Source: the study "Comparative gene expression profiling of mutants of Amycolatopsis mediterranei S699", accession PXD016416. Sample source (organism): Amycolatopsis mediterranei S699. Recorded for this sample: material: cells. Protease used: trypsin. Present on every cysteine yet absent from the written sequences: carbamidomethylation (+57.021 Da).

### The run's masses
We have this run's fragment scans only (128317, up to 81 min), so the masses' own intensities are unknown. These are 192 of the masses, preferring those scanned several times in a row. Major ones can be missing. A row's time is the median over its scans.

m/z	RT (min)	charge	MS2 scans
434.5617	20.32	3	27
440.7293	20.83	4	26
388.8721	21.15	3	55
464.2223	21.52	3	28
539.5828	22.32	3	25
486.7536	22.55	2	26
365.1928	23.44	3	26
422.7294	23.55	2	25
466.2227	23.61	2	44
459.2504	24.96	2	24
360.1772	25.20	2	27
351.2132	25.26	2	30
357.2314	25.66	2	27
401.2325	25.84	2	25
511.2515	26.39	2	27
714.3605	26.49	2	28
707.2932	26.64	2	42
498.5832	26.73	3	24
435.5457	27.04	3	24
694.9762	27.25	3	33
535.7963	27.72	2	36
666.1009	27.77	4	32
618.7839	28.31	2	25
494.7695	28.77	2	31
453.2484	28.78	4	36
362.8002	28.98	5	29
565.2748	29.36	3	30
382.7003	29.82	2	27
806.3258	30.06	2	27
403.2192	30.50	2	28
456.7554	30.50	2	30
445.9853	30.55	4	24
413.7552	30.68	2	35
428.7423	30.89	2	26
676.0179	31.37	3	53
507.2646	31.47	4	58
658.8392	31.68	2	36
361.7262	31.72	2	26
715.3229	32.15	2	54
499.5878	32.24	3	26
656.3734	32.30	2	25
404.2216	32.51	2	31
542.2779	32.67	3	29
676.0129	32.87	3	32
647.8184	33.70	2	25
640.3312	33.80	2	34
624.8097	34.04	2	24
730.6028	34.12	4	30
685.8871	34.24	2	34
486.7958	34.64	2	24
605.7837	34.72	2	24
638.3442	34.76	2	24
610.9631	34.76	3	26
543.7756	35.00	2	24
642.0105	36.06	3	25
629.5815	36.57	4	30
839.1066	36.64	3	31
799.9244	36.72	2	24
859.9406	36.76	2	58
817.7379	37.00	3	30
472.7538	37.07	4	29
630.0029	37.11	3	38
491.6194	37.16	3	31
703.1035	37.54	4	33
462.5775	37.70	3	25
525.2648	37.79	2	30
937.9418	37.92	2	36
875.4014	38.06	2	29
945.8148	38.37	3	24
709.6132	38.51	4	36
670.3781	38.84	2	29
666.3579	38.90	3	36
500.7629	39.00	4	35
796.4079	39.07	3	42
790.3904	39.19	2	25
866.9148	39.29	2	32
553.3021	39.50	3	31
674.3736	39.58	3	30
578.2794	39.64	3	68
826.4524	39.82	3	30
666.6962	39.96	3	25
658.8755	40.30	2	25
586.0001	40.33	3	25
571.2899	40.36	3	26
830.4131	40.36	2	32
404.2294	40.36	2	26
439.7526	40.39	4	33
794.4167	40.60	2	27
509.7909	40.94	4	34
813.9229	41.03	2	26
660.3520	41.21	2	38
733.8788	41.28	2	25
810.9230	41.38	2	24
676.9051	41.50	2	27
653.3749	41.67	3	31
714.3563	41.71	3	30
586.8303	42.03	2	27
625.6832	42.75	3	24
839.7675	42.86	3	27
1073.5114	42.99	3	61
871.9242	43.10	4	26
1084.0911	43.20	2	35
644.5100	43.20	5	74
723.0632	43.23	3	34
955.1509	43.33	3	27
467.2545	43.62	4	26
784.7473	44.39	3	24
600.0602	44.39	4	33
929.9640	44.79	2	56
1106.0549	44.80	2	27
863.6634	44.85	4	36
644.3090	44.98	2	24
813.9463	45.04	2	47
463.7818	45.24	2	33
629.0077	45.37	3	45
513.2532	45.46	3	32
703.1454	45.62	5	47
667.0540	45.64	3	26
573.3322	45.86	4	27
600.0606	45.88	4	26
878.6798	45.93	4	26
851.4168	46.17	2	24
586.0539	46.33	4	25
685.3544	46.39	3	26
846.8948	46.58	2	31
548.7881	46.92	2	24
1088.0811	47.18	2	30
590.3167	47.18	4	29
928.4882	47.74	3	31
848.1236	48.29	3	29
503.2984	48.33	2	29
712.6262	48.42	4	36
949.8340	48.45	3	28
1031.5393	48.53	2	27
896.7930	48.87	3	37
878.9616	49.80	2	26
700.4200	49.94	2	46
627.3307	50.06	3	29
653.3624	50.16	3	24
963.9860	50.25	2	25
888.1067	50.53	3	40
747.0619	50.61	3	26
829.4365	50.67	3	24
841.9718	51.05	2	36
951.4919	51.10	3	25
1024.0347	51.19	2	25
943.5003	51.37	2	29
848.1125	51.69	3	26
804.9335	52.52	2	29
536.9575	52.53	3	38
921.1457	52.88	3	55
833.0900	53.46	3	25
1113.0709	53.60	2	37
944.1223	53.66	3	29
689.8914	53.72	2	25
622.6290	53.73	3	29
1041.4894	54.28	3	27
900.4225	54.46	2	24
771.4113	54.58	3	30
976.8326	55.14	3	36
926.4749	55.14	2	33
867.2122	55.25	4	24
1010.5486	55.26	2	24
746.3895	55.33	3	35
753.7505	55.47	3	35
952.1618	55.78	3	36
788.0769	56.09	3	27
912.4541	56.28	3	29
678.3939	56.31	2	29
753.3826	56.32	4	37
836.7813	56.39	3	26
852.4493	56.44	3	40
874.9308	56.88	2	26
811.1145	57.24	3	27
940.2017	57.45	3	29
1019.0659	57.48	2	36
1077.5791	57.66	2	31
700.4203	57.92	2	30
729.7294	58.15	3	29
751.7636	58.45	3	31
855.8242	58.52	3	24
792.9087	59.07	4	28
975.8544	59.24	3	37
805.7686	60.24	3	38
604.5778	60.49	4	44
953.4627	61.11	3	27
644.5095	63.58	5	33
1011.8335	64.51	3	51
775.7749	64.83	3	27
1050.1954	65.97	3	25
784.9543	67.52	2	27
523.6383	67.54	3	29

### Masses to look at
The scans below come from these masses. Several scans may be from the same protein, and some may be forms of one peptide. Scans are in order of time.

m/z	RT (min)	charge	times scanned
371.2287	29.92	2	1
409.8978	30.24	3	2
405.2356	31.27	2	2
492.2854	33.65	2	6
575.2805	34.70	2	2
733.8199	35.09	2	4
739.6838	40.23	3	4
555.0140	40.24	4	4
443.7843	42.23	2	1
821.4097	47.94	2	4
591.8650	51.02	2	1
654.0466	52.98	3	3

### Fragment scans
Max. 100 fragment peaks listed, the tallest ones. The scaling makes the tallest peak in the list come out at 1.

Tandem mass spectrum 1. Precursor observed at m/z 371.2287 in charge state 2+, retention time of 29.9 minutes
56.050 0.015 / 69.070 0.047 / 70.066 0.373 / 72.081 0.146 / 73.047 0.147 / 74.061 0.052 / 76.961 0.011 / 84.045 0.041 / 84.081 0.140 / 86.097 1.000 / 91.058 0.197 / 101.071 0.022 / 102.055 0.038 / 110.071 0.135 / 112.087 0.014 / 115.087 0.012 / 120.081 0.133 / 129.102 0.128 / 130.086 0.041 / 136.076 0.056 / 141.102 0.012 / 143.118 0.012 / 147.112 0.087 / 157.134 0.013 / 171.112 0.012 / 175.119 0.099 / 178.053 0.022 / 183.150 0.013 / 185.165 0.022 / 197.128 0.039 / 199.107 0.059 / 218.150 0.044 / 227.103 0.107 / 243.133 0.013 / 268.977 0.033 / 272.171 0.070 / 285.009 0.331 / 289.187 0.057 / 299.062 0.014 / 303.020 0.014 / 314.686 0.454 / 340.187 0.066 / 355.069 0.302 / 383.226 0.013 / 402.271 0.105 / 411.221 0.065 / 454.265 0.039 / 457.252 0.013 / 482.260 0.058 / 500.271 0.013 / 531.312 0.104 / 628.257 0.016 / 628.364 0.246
Sequence: IPELAAK (prob. 99%)
Source protein: Ketosteroid isomerase-related protein (RAM_08580, A0A9R0NT77)
Fragment annotation: 147.11 y1; 218.15 y2; 289.19 y3; 402.27 y4; 531.31 y5; 628.36 y6; 314.69 y6²⁺; 340.19 b3; 129.10 y1-H2O; 130.09 y1-NH3; 183.15 a2; 199.11 int PE-CO; 227.10 int PE; 243.13 int EL; 411.22 int PELA; 482.26 int PELAA; 70.07 P immonium; 84.05 E-H2O immonium; 84.08 K-NH3 immonium; 86.10 L/I immonium; 102.06 E immonium

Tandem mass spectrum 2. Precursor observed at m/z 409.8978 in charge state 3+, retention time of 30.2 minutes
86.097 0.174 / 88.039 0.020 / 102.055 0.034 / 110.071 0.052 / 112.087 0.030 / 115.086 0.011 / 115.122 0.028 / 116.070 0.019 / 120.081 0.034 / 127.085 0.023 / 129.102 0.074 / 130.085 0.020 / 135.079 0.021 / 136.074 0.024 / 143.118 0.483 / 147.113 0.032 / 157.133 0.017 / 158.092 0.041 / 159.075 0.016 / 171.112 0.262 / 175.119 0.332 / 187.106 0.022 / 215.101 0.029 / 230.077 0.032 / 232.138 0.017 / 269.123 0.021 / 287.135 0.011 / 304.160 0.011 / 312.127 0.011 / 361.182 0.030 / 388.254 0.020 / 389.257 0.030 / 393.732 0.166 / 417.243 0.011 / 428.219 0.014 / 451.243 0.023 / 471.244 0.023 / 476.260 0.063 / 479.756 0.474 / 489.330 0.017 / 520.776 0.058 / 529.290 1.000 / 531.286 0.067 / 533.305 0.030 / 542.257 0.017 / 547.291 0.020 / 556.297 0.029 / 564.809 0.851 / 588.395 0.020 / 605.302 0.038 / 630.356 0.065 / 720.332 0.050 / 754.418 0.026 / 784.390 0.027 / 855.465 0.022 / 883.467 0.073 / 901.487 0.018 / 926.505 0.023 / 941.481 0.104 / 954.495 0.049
Sequence: VAVGDRVNLER (prob. 99%)
Source protein: Riboflavin synthase (RAM_14090, A0A9R0U854)
Fragment annotation: 175.12 y1; 304.16 y2; 417.24 y3; 531.29 y4; 630.36 y5; 393.73 y6²⁺; 901.49 y7; 451.24 y7²⁺; 479.76 y8²⁺; 529.29 y9²⁺; 564.81 y10²⁺; 171.11 b2; 158.09 y1-NH3; 287.14 y2-NH3; 883.47 y7-H2O; 941.48 y8-NH3; 471.24 y8-NH3²⁺; 520.78 y9-NH3²⁺; 556.30 y10-NH3²⁺; 143.12 a2; 86.10 L/I immonium; 88.04 D immonium; 102.06 E immonium; 112.09 R-NH3 immonium

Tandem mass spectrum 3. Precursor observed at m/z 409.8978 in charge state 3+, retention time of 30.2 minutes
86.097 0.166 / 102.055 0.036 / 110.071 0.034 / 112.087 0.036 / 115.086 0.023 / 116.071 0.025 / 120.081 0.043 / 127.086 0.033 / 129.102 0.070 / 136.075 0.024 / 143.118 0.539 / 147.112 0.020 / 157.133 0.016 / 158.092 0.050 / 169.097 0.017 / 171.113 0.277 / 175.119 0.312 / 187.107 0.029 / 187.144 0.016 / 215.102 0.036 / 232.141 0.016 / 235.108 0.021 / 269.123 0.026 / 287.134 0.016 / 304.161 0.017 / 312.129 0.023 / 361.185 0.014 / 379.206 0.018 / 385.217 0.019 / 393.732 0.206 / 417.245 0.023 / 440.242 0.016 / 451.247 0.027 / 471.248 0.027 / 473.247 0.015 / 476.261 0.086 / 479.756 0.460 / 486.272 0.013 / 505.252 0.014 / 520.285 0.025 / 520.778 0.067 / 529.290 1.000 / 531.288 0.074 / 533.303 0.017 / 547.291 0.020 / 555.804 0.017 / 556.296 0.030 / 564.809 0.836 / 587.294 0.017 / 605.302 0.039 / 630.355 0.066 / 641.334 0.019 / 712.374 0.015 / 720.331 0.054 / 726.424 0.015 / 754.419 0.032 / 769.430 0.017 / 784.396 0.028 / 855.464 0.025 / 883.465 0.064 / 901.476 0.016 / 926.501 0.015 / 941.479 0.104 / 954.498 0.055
The same precursor as scan 2 and at about the same time. The peaks in common include scan 2's y4, y5, y6²⁺, y7, y7²⁺, y8²⁺, y9²⁺ and y10²⁺.
Sequence: VAVGDRVNLER (prob. 99%)
Source protein: Riboflavin synthase (RAM_14090, A0A9R0U854)
Fragment annotation: 175.12 y1; 304.16 y2; 417.25 y3; 531.29 y4; 630.36 y5; 393.73 y6²⁺; 901.48 y7; 451.25 y7²⁺; 479.76 y8²⁺; 529.29 y9²⁺; 564.81 y10²⁺; 171.11 b2; 158.09 y1-NH3; 287.13 y2-NH3; 769.43 y6-NH3; 385.22 y6-NH3²⁺; 941.48 y8-NH3; 471.25 y8-NH3²⁺; 520.29 y9-H2O²⁺; 520.78 y9-NH3²⁺; 555.80 y10-H2O²⁺; 556.30 y10-NH3²⁺; 143.12 a2; 86.10 L/I immonium; 102.06 E immonium; 112.09 R-NH3 immonium

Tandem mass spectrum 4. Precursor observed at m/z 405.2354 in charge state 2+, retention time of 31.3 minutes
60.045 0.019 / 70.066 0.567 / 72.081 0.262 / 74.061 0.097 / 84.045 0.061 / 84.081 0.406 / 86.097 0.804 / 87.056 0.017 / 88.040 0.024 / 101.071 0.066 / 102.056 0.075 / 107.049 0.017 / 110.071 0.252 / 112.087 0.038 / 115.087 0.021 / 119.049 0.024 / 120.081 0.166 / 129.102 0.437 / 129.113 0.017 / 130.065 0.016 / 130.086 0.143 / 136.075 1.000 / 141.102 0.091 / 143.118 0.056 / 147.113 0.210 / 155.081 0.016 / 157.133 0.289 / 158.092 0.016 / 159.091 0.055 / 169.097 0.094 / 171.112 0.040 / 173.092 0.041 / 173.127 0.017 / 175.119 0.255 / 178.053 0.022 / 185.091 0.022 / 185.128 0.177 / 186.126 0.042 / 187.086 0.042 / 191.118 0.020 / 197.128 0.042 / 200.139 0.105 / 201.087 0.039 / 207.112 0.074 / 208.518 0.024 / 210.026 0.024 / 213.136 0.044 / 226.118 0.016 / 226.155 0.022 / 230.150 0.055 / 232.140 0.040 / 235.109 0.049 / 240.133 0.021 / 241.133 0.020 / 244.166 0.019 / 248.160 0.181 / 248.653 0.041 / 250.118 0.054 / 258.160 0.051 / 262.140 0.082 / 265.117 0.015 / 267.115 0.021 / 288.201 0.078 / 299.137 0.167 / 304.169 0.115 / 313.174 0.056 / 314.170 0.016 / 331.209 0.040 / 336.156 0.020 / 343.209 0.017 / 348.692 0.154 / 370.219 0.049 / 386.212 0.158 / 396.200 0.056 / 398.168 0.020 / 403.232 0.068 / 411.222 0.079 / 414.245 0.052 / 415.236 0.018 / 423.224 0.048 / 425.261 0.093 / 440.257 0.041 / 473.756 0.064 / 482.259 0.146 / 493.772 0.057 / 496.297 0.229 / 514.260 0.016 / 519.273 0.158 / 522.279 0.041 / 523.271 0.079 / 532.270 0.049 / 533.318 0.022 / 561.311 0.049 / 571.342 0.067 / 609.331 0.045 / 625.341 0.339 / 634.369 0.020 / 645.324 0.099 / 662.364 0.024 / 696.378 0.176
Sequence: LAEAHIR (prob. 98%)
Source protein: Riboflavin synthase (RAM_14090, A0A9R0U854)
Fragment annotation: 175.12 y1; 288.20 y2; 425.26 y3; 496.30 y4; 248.65 y4²⁺; 625.34 y5; 313.17 y5²⁺; 696.38 y6; 348.69 y6²⁺; 185.13 b2; 314.17 b3; 158.09 y1-NH3; 304.17 y5-H2O²⁺; 157.13 a2; 84.05 E-H2O immonium; 86.10 L/I immonium; 102.06 E immonium; 110.07 H immonium; 112.09 R-NH3 immonium; 129.11 R immonium

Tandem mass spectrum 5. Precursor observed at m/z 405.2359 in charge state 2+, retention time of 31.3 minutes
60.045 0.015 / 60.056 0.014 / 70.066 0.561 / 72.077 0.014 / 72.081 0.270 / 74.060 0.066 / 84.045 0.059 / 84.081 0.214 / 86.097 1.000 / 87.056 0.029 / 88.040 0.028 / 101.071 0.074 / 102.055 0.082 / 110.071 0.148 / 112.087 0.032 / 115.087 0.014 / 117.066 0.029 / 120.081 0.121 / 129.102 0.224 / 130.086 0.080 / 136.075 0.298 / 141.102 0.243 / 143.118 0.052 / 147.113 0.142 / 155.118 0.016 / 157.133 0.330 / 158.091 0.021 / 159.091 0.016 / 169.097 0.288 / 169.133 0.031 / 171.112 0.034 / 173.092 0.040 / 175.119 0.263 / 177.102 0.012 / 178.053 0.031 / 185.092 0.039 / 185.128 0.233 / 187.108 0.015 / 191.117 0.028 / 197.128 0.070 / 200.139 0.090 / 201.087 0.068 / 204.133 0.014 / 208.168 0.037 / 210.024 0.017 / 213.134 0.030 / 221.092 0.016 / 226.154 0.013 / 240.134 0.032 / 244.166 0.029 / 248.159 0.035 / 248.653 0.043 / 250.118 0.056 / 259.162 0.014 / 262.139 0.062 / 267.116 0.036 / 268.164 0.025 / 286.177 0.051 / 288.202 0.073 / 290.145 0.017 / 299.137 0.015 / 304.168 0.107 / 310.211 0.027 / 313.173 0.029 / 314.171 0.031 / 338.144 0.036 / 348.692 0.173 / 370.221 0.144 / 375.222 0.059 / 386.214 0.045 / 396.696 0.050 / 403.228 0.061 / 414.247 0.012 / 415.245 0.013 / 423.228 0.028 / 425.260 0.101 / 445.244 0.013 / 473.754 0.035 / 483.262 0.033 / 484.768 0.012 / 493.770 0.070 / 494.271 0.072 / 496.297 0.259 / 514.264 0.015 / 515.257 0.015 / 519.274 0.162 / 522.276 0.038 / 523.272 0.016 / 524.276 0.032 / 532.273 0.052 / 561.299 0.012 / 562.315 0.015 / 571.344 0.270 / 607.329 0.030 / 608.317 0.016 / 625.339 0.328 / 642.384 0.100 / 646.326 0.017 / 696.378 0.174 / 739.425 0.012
The same precursor as scan 4 and at about the same time. Recurring here: that scan's y2, y3, y4, y4²⁺, y5, y5²⁺, y6 and y6²⁺.
Sequence: LAEAHIR (prob. 99%)
Source protein: Riboflavin synthase (RAM_14090, A0A9R0U854)
Fragment annotation: 175.12 y1; 288.20 y2; 425.26 y3; 496.30 y4; 248.65 y4²⁺; 625.34 y5; 313.17 y5²⁺; 696.38 y6; 348.69 y6²⁺; 185.13 b2; 314.17 b3; 158.09 y1-NH3; 607.33 y5-H2O; 608.32 y5-NH3; 304.17 y5-H2O²⁺; 157.13 a2; 286.18 a3; 338.14 int EAH; 84.05 E-H2O immonium; 86.10 L/I immonium; 102.06 E immonium; 110.07 H immonium; 112.09 R-NH3 immonium

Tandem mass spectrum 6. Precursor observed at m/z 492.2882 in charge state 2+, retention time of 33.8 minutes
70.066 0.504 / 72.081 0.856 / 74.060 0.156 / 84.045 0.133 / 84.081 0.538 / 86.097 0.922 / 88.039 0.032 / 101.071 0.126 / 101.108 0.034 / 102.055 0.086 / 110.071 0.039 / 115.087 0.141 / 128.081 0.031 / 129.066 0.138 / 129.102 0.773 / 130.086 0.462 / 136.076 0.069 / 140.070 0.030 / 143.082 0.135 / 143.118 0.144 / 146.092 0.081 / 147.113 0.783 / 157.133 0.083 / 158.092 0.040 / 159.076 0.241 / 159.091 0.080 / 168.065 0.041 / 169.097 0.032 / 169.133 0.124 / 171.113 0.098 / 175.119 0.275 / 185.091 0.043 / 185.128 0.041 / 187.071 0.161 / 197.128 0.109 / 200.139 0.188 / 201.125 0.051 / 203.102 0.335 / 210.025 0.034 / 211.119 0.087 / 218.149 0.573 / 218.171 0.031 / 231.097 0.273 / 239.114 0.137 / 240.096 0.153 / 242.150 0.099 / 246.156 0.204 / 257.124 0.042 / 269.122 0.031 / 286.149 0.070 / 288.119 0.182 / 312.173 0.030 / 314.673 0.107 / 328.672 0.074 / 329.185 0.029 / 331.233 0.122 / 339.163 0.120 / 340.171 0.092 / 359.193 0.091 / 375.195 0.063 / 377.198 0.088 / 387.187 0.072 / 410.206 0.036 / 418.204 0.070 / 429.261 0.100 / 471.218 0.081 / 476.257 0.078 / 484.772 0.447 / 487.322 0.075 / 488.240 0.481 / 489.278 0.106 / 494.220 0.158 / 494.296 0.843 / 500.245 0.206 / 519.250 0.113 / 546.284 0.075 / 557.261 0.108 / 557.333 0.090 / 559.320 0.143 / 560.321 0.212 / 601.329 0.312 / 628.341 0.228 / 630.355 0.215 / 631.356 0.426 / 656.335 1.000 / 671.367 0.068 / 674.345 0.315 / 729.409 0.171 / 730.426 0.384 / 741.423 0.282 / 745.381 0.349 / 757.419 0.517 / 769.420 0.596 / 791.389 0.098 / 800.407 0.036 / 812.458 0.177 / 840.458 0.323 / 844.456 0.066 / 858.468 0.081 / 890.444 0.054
Sequence: no peptide assigned

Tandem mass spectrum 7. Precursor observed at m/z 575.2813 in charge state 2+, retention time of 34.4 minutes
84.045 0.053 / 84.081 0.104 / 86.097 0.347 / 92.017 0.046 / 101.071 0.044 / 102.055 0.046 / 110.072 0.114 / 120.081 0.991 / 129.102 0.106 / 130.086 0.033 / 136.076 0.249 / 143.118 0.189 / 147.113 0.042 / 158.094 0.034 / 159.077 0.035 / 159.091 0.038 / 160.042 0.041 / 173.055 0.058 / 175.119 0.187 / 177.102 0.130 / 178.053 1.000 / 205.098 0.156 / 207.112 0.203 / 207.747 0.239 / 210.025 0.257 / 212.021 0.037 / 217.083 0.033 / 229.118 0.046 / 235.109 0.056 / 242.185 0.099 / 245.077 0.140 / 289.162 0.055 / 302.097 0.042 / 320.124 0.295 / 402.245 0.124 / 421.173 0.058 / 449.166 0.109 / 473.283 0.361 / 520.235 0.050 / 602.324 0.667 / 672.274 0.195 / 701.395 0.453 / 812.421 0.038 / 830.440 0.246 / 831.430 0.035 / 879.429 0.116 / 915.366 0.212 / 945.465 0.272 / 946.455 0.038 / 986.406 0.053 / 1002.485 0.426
Sequence: FGDEVEAINR (prob. 99%)
Source protein: Nucleotidase (RAM_47130, A0A9R0UEG2)
Fragment annotation: 175.12 y1; 289.16 y2; 402.25 y3; 473.28 y4; 602.32 y5; 701.40 y6; 830.44 y7; 945.47 y8; 1002.49 y9; 205.10 b2; 320.12 b3; 449.17 b4; 158.09 y1-NH3; 812.42 y7-H2O; 177.10 a2; 421.17 a4; 173.06 int GD; 217.08 int DE-CO; 229.12 int EV; 245.08 int DE; 302.10 int GDE; 84.05 E-H2O immonium; 86.10 L/I immonium; 102.06 E immonium; 120.08 F immonium

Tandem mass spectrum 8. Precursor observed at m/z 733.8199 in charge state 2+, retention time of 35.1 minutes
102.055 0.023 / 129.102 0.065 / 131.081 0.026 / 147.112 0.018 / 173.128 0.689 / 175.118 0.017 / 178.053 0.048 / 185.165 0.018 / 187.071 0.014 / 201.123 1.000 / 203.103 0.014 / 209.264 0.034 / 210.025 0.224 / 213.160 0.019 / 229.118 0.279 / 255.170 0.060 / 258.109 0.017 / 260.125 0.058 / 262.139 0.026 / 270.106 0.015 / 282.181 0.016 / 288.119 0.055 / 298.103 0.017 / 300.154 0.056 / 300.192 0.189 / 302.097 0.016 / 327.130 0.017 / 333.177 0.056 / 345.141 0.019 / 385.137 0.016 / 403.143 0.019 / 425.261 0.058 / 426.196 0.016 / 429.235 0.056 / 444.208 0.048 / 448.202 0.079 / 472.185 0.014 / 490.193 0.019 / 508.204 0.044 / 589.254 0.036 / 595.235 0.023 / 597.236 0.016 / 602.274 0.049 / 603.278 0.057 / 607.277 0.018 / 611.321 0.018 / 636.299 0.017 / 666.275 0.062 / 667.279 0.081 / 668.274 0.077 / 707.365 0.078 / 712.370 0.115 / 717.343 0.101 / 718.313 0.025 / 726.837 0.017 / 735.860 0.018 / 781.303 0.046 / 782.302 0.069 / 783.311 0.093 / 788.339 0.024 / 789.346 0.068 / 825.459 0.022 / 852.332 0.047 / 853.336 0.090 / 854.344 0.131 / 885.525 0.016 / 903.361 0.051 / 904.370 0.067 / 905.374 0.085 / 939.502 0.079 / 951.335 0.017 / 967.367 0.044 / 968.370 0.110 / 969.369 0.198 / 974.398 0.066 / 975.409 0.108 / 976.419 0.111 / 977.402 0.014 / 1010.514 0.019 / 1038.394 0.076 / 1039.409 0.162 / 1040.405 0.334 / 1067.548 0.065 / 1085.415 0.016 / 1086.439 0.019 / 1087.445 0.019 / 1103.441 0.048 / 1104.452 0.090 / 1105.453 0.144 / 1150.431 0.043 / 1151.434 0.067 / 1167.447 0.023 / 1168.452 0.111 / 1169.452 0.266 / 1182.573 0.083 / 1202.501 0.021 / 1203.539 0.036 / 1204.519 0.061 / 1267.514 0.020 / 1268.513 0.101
Sequence: SLVEADADAM[Oxidation]DADK (prob. 99%)
Source protein: ATP synthase subunit alpha (atpA, A0A9R0P570)
Fragment annotation: 147.11 y1; 262.14 y2; 333.18 y3; 448.20 y4; 595.24 y5; 666.28 y6; 781.30 y7; 852.33 y8; 967.37 y9; 1038.39 y10; 1167.45 y11; 201.12 b2; 300.19 b3; 429.24 b4; 129.10 y1-H2O; 602.27 y6-CH4SO; 788.34 y8-CH4SO; 903.36 y9-CH4SO; 974.40 y10-CH4SO; 1103.44 y11-CH4SO; 1150.43 y11-NH3; 282.18 b3-H2O; 173.13 a2; 258.11 int ADA; 300.15 int VEA; 302.10 int DAD; 102.06 E immonium

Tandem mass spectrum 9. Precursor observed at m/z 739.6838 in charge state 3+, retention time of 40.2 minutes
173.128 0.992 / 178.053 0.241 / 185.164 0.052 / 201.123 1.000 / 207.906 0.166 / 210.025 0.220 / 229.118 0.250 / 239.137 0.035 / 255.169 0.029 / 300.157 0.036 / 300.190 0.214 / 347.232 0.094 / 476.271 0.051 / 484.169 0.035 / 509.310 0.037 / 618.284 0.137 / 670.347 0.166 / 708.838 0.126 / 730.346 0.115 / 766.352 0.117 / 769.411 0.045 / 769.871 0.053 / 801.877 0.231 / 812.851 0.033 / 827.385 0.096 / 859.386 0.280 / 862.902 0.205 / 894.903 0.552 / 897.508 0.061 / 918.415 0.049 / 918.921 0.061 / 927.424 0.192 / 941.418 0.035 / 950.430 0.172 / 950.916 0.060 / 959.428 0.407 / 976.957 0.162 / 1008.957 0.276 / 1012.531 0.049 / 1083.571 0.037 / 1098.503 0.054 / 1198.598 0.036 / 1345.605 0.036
Against scan 8, this peptide measures about 750.40 Da heavier. Recurring here: scan 8's b2 and b3. Moved by the same mass: that scan's y1 to 897.51 (y8 here), y2 to 1012.53 (y9 here), y3 to 1083.57 (y10 here), y4 to 1198.60 (y11 here).
Sequence: SLVEADADAM[Oxidation]DADKVGHETVK (prob. 99%)
Source protein: ATP synthase subunit alpha (atpA, A0A9R0P570)
Fragment annotation: 347.23 y3; 476.27 y4; 670.35 y6; 769.41 y7; 897.51 y8; 1012.53 y9; 1083.57 y10; 1198.60 y11; 708.84 y13²⁺; 766.35 y14²⁺; 801.88 y15²⁺; 859.39 y16²⁺; 894.90 y17²⁺; 959.43 y18²⁺; 1008.96 y19²⁺; 201.12 b2; 300.19 b3; 769.87 y15-CH4SO²⁺; 827.39 y16-CH4SO²⁺; 862.90 y17-CH4SO²⁺; 927.42 y18-CH4SO²⁺; 950.92 y18-NH3²⁺; 976.96 y19-CH4SO²⁺; 173.13 a2; 229.12 int VE

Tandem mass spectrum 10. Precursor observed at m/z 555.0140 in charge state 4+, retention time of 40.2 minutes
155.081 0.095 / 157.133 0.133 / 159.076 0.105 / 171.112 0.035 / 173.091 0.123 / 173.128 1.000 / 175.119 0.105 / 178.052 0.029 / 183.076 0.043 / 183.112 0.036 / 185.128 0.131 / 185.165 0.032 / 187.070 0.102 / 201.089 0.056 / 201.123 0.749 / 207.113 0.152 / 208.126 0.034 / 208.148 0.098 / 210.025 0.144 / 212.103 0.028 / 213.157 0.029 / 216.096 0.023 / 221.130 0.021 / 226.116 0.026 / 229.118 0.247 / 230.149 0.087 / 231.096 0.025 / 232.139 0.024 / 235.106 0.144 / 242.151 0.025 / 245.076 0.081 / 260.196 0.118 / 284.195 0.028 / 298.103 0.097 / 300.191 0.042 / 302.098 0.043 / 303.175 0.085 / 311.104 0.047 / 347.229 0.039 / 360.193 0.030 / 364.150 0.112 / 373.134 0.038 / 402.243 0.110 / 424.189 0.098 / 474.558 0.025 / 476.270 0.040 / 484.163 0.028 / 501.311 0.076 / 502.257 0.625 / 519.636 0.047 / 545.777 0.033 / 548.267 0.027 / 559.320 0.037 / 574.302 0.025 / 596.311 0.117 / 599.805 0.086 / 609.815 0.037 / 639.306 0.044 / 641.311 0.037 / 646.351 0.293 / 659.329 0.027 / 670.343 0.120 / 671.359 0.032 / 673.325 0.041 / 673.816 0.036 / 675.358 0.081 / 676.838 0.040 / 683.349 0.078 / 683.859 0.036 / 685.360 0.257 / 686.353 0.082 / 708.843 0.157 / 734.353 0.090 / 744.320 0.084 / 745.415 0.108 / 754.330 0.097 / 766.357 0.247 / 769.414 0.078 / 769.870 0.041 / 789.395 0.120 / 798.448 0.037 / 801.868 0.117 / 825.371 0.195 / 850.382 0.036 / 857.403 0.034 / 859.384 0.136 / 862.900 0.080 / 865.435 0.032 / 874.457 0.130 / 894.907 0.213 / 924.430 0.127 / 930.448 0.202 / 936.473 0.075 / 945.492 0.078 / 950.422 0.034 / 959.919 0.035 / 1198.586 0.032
The same neutral mass as scan 9, in a different charge state and at about the same time. Recurring here: that scan's y6, y7, y11, y13²⁺, y14²⁺, y15²⁺, y16²⁺ and y17²⁺.
Sequence: SLVEADADAM[Oxidation]DADKVGHETVK (prob. 99%)
Source protein: ATP synthase subunit alpha (atpA, A0A9R0P570)
Fragment annotation: 347.23 y3; 476.27 y4; 670.34 y6; 769.41 y7; 1198.59 y11; 599.81 y11²⁺; 673.33 y12²⁺; 708.84 y13²⁺; 766.36 y14²⁺; 801.87 y15²⁺; 859.38 y16²⁺; 894.91 y17²⁺; 201.12 b2; 300.19 b3; 596.31 y5-NH3; 676.84 y13-CH4SO²⁺; 734.35 y14-CH4SO²⁺; 769.87 y15-CH4SO²⁺; 850.38 y16-H2O²⁺; 862.90 y17-CH4SO²⁺; 950.42 y18-H2O²⁺; 183.11 b2-H2O; 173.13 a2; 302.10 int DAD; 373.13 int ADAD

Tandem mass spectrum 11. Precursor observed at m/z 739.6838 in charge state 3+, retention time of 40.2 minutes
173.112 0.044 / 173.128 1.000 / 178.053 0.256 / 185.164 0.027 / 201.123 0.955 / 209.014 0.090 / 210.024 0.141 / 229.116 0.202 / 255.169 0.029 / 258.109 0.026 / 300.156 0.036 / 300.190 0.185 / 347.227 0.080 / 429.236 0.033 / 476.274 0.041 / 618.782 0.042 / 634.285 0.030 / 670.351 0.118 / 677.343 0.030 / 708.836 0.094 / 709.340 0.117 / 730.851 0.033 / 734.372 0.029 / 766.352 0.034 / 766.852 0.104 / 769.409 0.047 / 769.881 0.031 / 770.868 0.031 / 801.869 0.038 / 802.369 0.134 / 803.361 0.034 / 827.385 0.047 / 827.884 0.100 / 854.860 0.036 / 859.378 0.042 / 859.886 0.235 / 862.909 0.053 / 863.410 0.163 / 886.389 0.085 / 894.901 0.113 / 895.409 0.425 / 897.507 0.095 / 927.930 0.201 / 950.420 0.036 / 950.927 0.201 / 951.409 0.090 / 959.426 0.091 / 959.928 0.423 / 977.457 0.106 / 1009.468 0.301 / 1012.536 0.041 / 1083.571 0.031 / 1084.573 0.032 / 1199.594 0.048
The same precursor as scan 9 and at about the same time. Recurring here: that scan's y9, y10, y13²⁺, y14²⁺, y15²⁺, y16²⁺, y17²⁺ and y18²⁺.
Sequence: SLVEADADAM[Oxidation]DADKVGHETVK (prob. 99%)
Source protein: ATP synthase subunit alpha (atpA, A0A9R0P570)
Fragment annotation: 347.23 y3; 476.27 y4; 670.35 y6; 769.41 y7; 897.51 y8; 1012.54 y9; 1083.57 y10; 708.84 y13²⁺; 766.35 y14²⁺; 801.87 y15²⁺; 859.38 y16²⁺; 894.90 y17²⁺; 959.43 y18²⁺; 201.12 b2; 300.19 b3; 429.24 b4; 827.39 y16-CH4SO²⁺; 886.39 y17-NH3²⁺; 950.42 y18-H2O²⁺; 950.93 y18-NH3²⁺; 173.13 a2; 229.12 int VE; 258.11 int ADA; 300.16 int VEA; 709.34 y13²⁺ isotope; 1084.57 y10 isotope

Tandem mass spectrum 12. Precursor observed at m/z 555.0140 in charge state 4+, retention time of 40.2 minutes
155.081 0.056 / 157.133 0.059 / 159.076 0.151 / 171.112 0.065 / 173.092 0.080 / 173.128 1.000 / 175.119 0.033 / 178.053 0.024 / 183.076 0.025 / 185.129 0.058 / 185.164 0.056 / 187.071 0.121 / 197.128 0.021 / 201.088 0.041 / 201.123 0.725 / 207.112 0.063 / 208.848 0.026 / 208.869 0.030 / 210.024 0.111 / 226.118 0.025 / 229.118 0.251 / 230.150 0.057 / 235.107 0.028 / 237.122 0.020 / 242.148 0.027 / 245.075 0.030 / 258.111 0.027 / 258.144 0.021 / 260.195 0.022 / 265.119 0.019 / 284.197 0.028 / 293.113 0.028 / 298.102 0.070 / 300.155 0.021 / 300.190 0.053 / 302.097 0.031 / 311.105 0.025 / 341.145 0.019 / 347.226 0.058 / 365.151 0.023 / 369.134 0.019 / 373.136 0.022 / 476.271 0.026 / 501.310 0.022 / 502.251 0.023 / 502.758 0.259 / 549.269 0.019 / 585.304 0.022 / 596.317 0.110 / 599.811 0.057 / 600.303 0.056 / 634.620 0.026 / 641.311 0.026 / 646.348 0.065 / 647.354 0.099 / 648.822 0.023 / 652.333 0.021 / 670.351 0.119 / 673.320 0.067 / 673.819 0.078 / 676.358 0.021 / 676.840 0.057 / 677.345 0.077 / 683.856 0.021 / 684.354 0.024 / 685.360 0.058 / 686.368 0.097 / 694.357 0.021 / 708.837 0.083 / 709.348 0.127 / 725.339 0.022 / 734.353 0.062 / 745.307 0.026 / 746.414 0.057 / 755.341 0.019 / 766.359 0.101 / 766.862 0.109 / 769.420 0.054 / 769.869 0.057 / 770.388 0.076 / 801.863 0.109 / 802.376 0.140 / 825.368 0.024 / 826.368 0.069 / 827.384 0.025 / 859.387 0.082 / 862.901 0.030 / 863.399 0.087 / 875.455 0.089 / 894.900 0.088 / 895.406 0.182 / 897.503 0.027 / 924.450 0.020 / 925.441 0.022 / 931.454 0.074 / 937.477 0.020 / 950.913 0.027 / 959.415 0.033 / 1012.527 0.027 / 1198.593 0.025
The same precursor as scan 10 and at about the same time. Shared peaks include scan 10's y11, y11²⁺, y12²⁺, y13²⁺, y14²⁺, y15²⁺, y16²⁺ and y17²⁺.
Sequence: SLVEADADAM[Oxidation]DADKVGHETVK (prob. 99%)
Source protein: ATP synthase subunit alpha (atpA, A0A9R0P570)
Fragment annotation: 347.23 y3; 476.27 y4; 670.35 y6; 769.42 y7; 897.50 y8; 1012.53 y9; 1198.59 y11; 599.81 y11²⁺; 673.32 y12²⁺; 708.84 y13²⁺; 766.36 y14²⁺; 801.86 y15²⁺; 859.39 y16²⁺; 894.90 y17²⁺; 959.42 y18²⁺; 201.12 b2; 300.19 b3; 652.33 y6-H2O; 676.84 y13-CH4SO²⁺; 734.35 y14-CH4SO²⁺; 769.87 y15-CH4SO²⁺; 827.38 y16-CH4SO²⁺; 862.90 y17-CH4SO²⁺; 950.91 y18-NH3²⁺; 173.13 a2; 300.16 int VEA; 302.10 int DAD; 373.14 int ADAD; 673.82 y12²⁺ isotope; 677.35 y13-CH4SO²⁺ isotope; 766.86 y14²⁺ isotope; 895.41 y17²⁺ isotope

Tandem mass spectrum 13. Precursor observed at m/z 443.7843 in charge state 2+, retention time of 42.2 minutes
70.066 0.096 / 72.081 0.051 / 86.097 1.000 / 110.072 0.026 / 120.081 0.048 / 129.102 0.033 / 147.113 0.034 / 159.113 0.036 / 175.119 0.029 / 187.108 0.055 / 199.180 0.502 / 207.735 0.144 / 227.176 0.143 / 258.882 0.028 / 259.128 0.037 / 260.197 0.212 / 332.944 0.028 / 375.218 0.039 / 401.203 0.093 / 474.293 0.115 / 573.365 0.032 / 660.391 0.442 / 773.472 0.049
Sequence: LLSVVDLK (prob. 99%)
Source protein: Nucleotidase (RAM_47130, A0A9R0UEG2)
Fragment annotation: 147.11 y1; 260.20 y2; 375.22 y3; 474.29 y4; 573.37 y5; 660.39 y6; 773.47 y7; 227.18 b2; 129.10 y1-H2O; 199.18 a2; 159.11 int SV-CO; 187.11 int SV; 401.20 int SVVD; 72.08 V immonium; 86.10 L/I immonium

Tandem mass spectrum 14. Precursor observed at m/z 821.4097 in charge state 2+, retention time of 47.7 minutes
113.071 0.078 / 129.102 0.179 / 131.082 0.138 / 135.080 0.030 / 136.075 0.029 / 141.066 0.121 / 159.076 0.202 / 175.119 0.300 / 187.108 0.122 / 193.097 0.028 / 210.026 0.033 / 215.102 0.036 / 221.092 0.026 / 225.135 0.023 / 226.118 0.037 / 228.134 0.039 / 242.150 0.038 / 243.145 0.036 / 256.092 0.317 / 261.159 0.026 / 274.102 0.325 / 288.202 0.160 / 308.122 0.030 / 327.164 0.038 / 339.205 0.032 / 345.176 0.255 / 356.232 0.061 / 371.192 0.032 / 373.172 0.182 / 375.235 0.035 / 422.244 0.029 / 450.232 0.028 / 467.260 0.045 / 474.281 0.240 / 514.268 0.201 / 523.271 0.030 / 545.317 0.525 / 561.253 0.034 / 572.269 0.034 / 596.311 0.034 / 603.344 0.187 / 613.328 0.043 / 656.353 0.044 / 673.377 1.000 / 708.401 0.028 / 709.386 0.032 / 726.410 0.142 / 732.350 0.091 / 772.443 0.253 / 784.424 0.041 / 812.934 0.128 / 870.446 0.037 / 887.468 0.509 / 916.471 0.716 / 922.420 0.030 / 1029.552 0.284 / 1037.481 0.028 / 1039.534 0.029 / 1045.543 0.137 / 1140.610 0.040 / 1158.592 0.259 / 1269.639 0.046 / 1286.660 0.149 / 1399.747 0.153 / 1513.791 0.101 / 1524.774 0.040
Sequence: no reliable match

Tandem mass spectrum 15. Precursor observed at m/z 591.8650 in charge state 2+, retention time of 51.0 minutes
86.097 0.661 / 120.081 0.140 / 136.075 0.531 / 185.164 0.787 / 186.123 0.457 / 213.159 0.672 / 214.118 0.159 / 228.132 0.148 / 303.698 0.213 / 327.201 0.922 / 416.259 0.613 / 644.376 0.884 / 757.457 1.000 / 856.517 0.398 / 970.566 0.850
Sequence: VLNVILDGLRA (prob. 99%)
Source protein: TetR family transcriptional regulator (RAM_12650, A0A9R0NUX1)
Fragment annotation: 416.26 y4; 644.38 y6; 757.46 y7; 856.52 y8; 970.57 y9; 213.16 b2; 327.20 b3; 185.16 a2; 186.12 int NV-CO; 214.12 int NV; 228.13 int LN; 86.10 L/I immonium

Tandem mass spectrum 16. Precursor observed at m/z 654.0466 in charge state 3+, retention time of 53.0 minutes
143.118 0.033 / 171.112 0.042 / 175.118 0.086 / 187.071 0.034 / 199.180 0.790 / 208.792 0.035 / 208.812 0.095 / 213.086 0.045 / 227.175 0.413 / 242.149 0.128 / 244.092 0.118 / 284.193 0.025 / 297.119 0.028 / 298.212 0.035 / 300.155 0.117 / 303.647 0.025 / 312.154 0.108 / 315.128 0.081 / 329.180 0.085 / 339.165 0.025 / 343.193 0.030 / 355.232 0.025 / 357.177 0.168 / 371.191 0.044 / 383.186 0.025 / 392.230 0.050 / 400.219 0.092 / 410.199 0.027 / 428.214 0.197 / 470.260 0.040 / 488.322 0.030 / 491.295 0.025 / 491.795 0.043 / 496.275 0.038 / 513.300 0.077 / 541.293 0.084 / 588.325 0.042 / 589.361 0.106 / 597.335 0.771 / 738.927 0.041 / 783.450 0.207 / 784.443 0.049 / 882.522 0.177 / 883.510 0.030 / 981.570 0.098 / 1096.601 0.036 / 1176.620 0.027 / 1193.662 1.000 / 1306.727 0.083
Sequence: not identified

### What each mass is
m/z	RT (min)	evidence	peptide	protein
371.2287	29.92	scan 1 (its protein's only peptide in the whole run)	IPELAAK	Ketosteroid isomerase-related protein (A0A9R0NT77) (rests on one peptide)
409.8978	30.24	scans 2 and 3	VAVGDRVNLER	Riboflavin synthase (A0A9R0U854)
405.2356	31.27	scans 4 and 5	LAEAHIR	Riboflavin synthase (A0A9R0U854)
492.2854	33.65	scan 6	unassigned	-
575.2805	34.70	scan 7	FGDEVEAINR	Nucleotidase (A0A9R0UEG2)
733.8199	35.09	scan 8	SLVEADADAM[Oxidation]DADK	atpA
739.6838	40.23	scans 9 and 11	SLVEADADAM[Oxidation]DADKVGHETVK	atpA
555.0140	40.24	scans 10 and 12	SLVEADADAM[Oxidation]DADKVGHETVK	atpA
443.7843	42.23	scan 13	LLSVVDLK	Nucleotidase (A0A9R0UEG2)
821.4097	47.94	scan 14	unassigned	-
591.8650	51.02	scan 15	VLNVILDGLRA	TetR family transcriptional regulator (A0A9R0NUX1)
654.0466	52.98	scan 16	unassigned	-

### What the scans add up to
- Scans 2, 3, 4 and 5: 2 peptides of Riboflavin synthase (RAM_14090, A0A9R0U854). These scans cover residues 75-85 and 189-195 of its 209 residues.
- Scans 7 and 13: 2 peptides of Nucleotidase (RAM_47130, A0A9R0UEG2). These scans cover residues 217-226 and 310-317 of its 563 residues.
- Scans 8, 9, 10, 11 and 12: 2 peptides of ATP synthase subunit alpha (atpA, A0A9R0P570). These scans cover residues 518-538 of its 546 residues.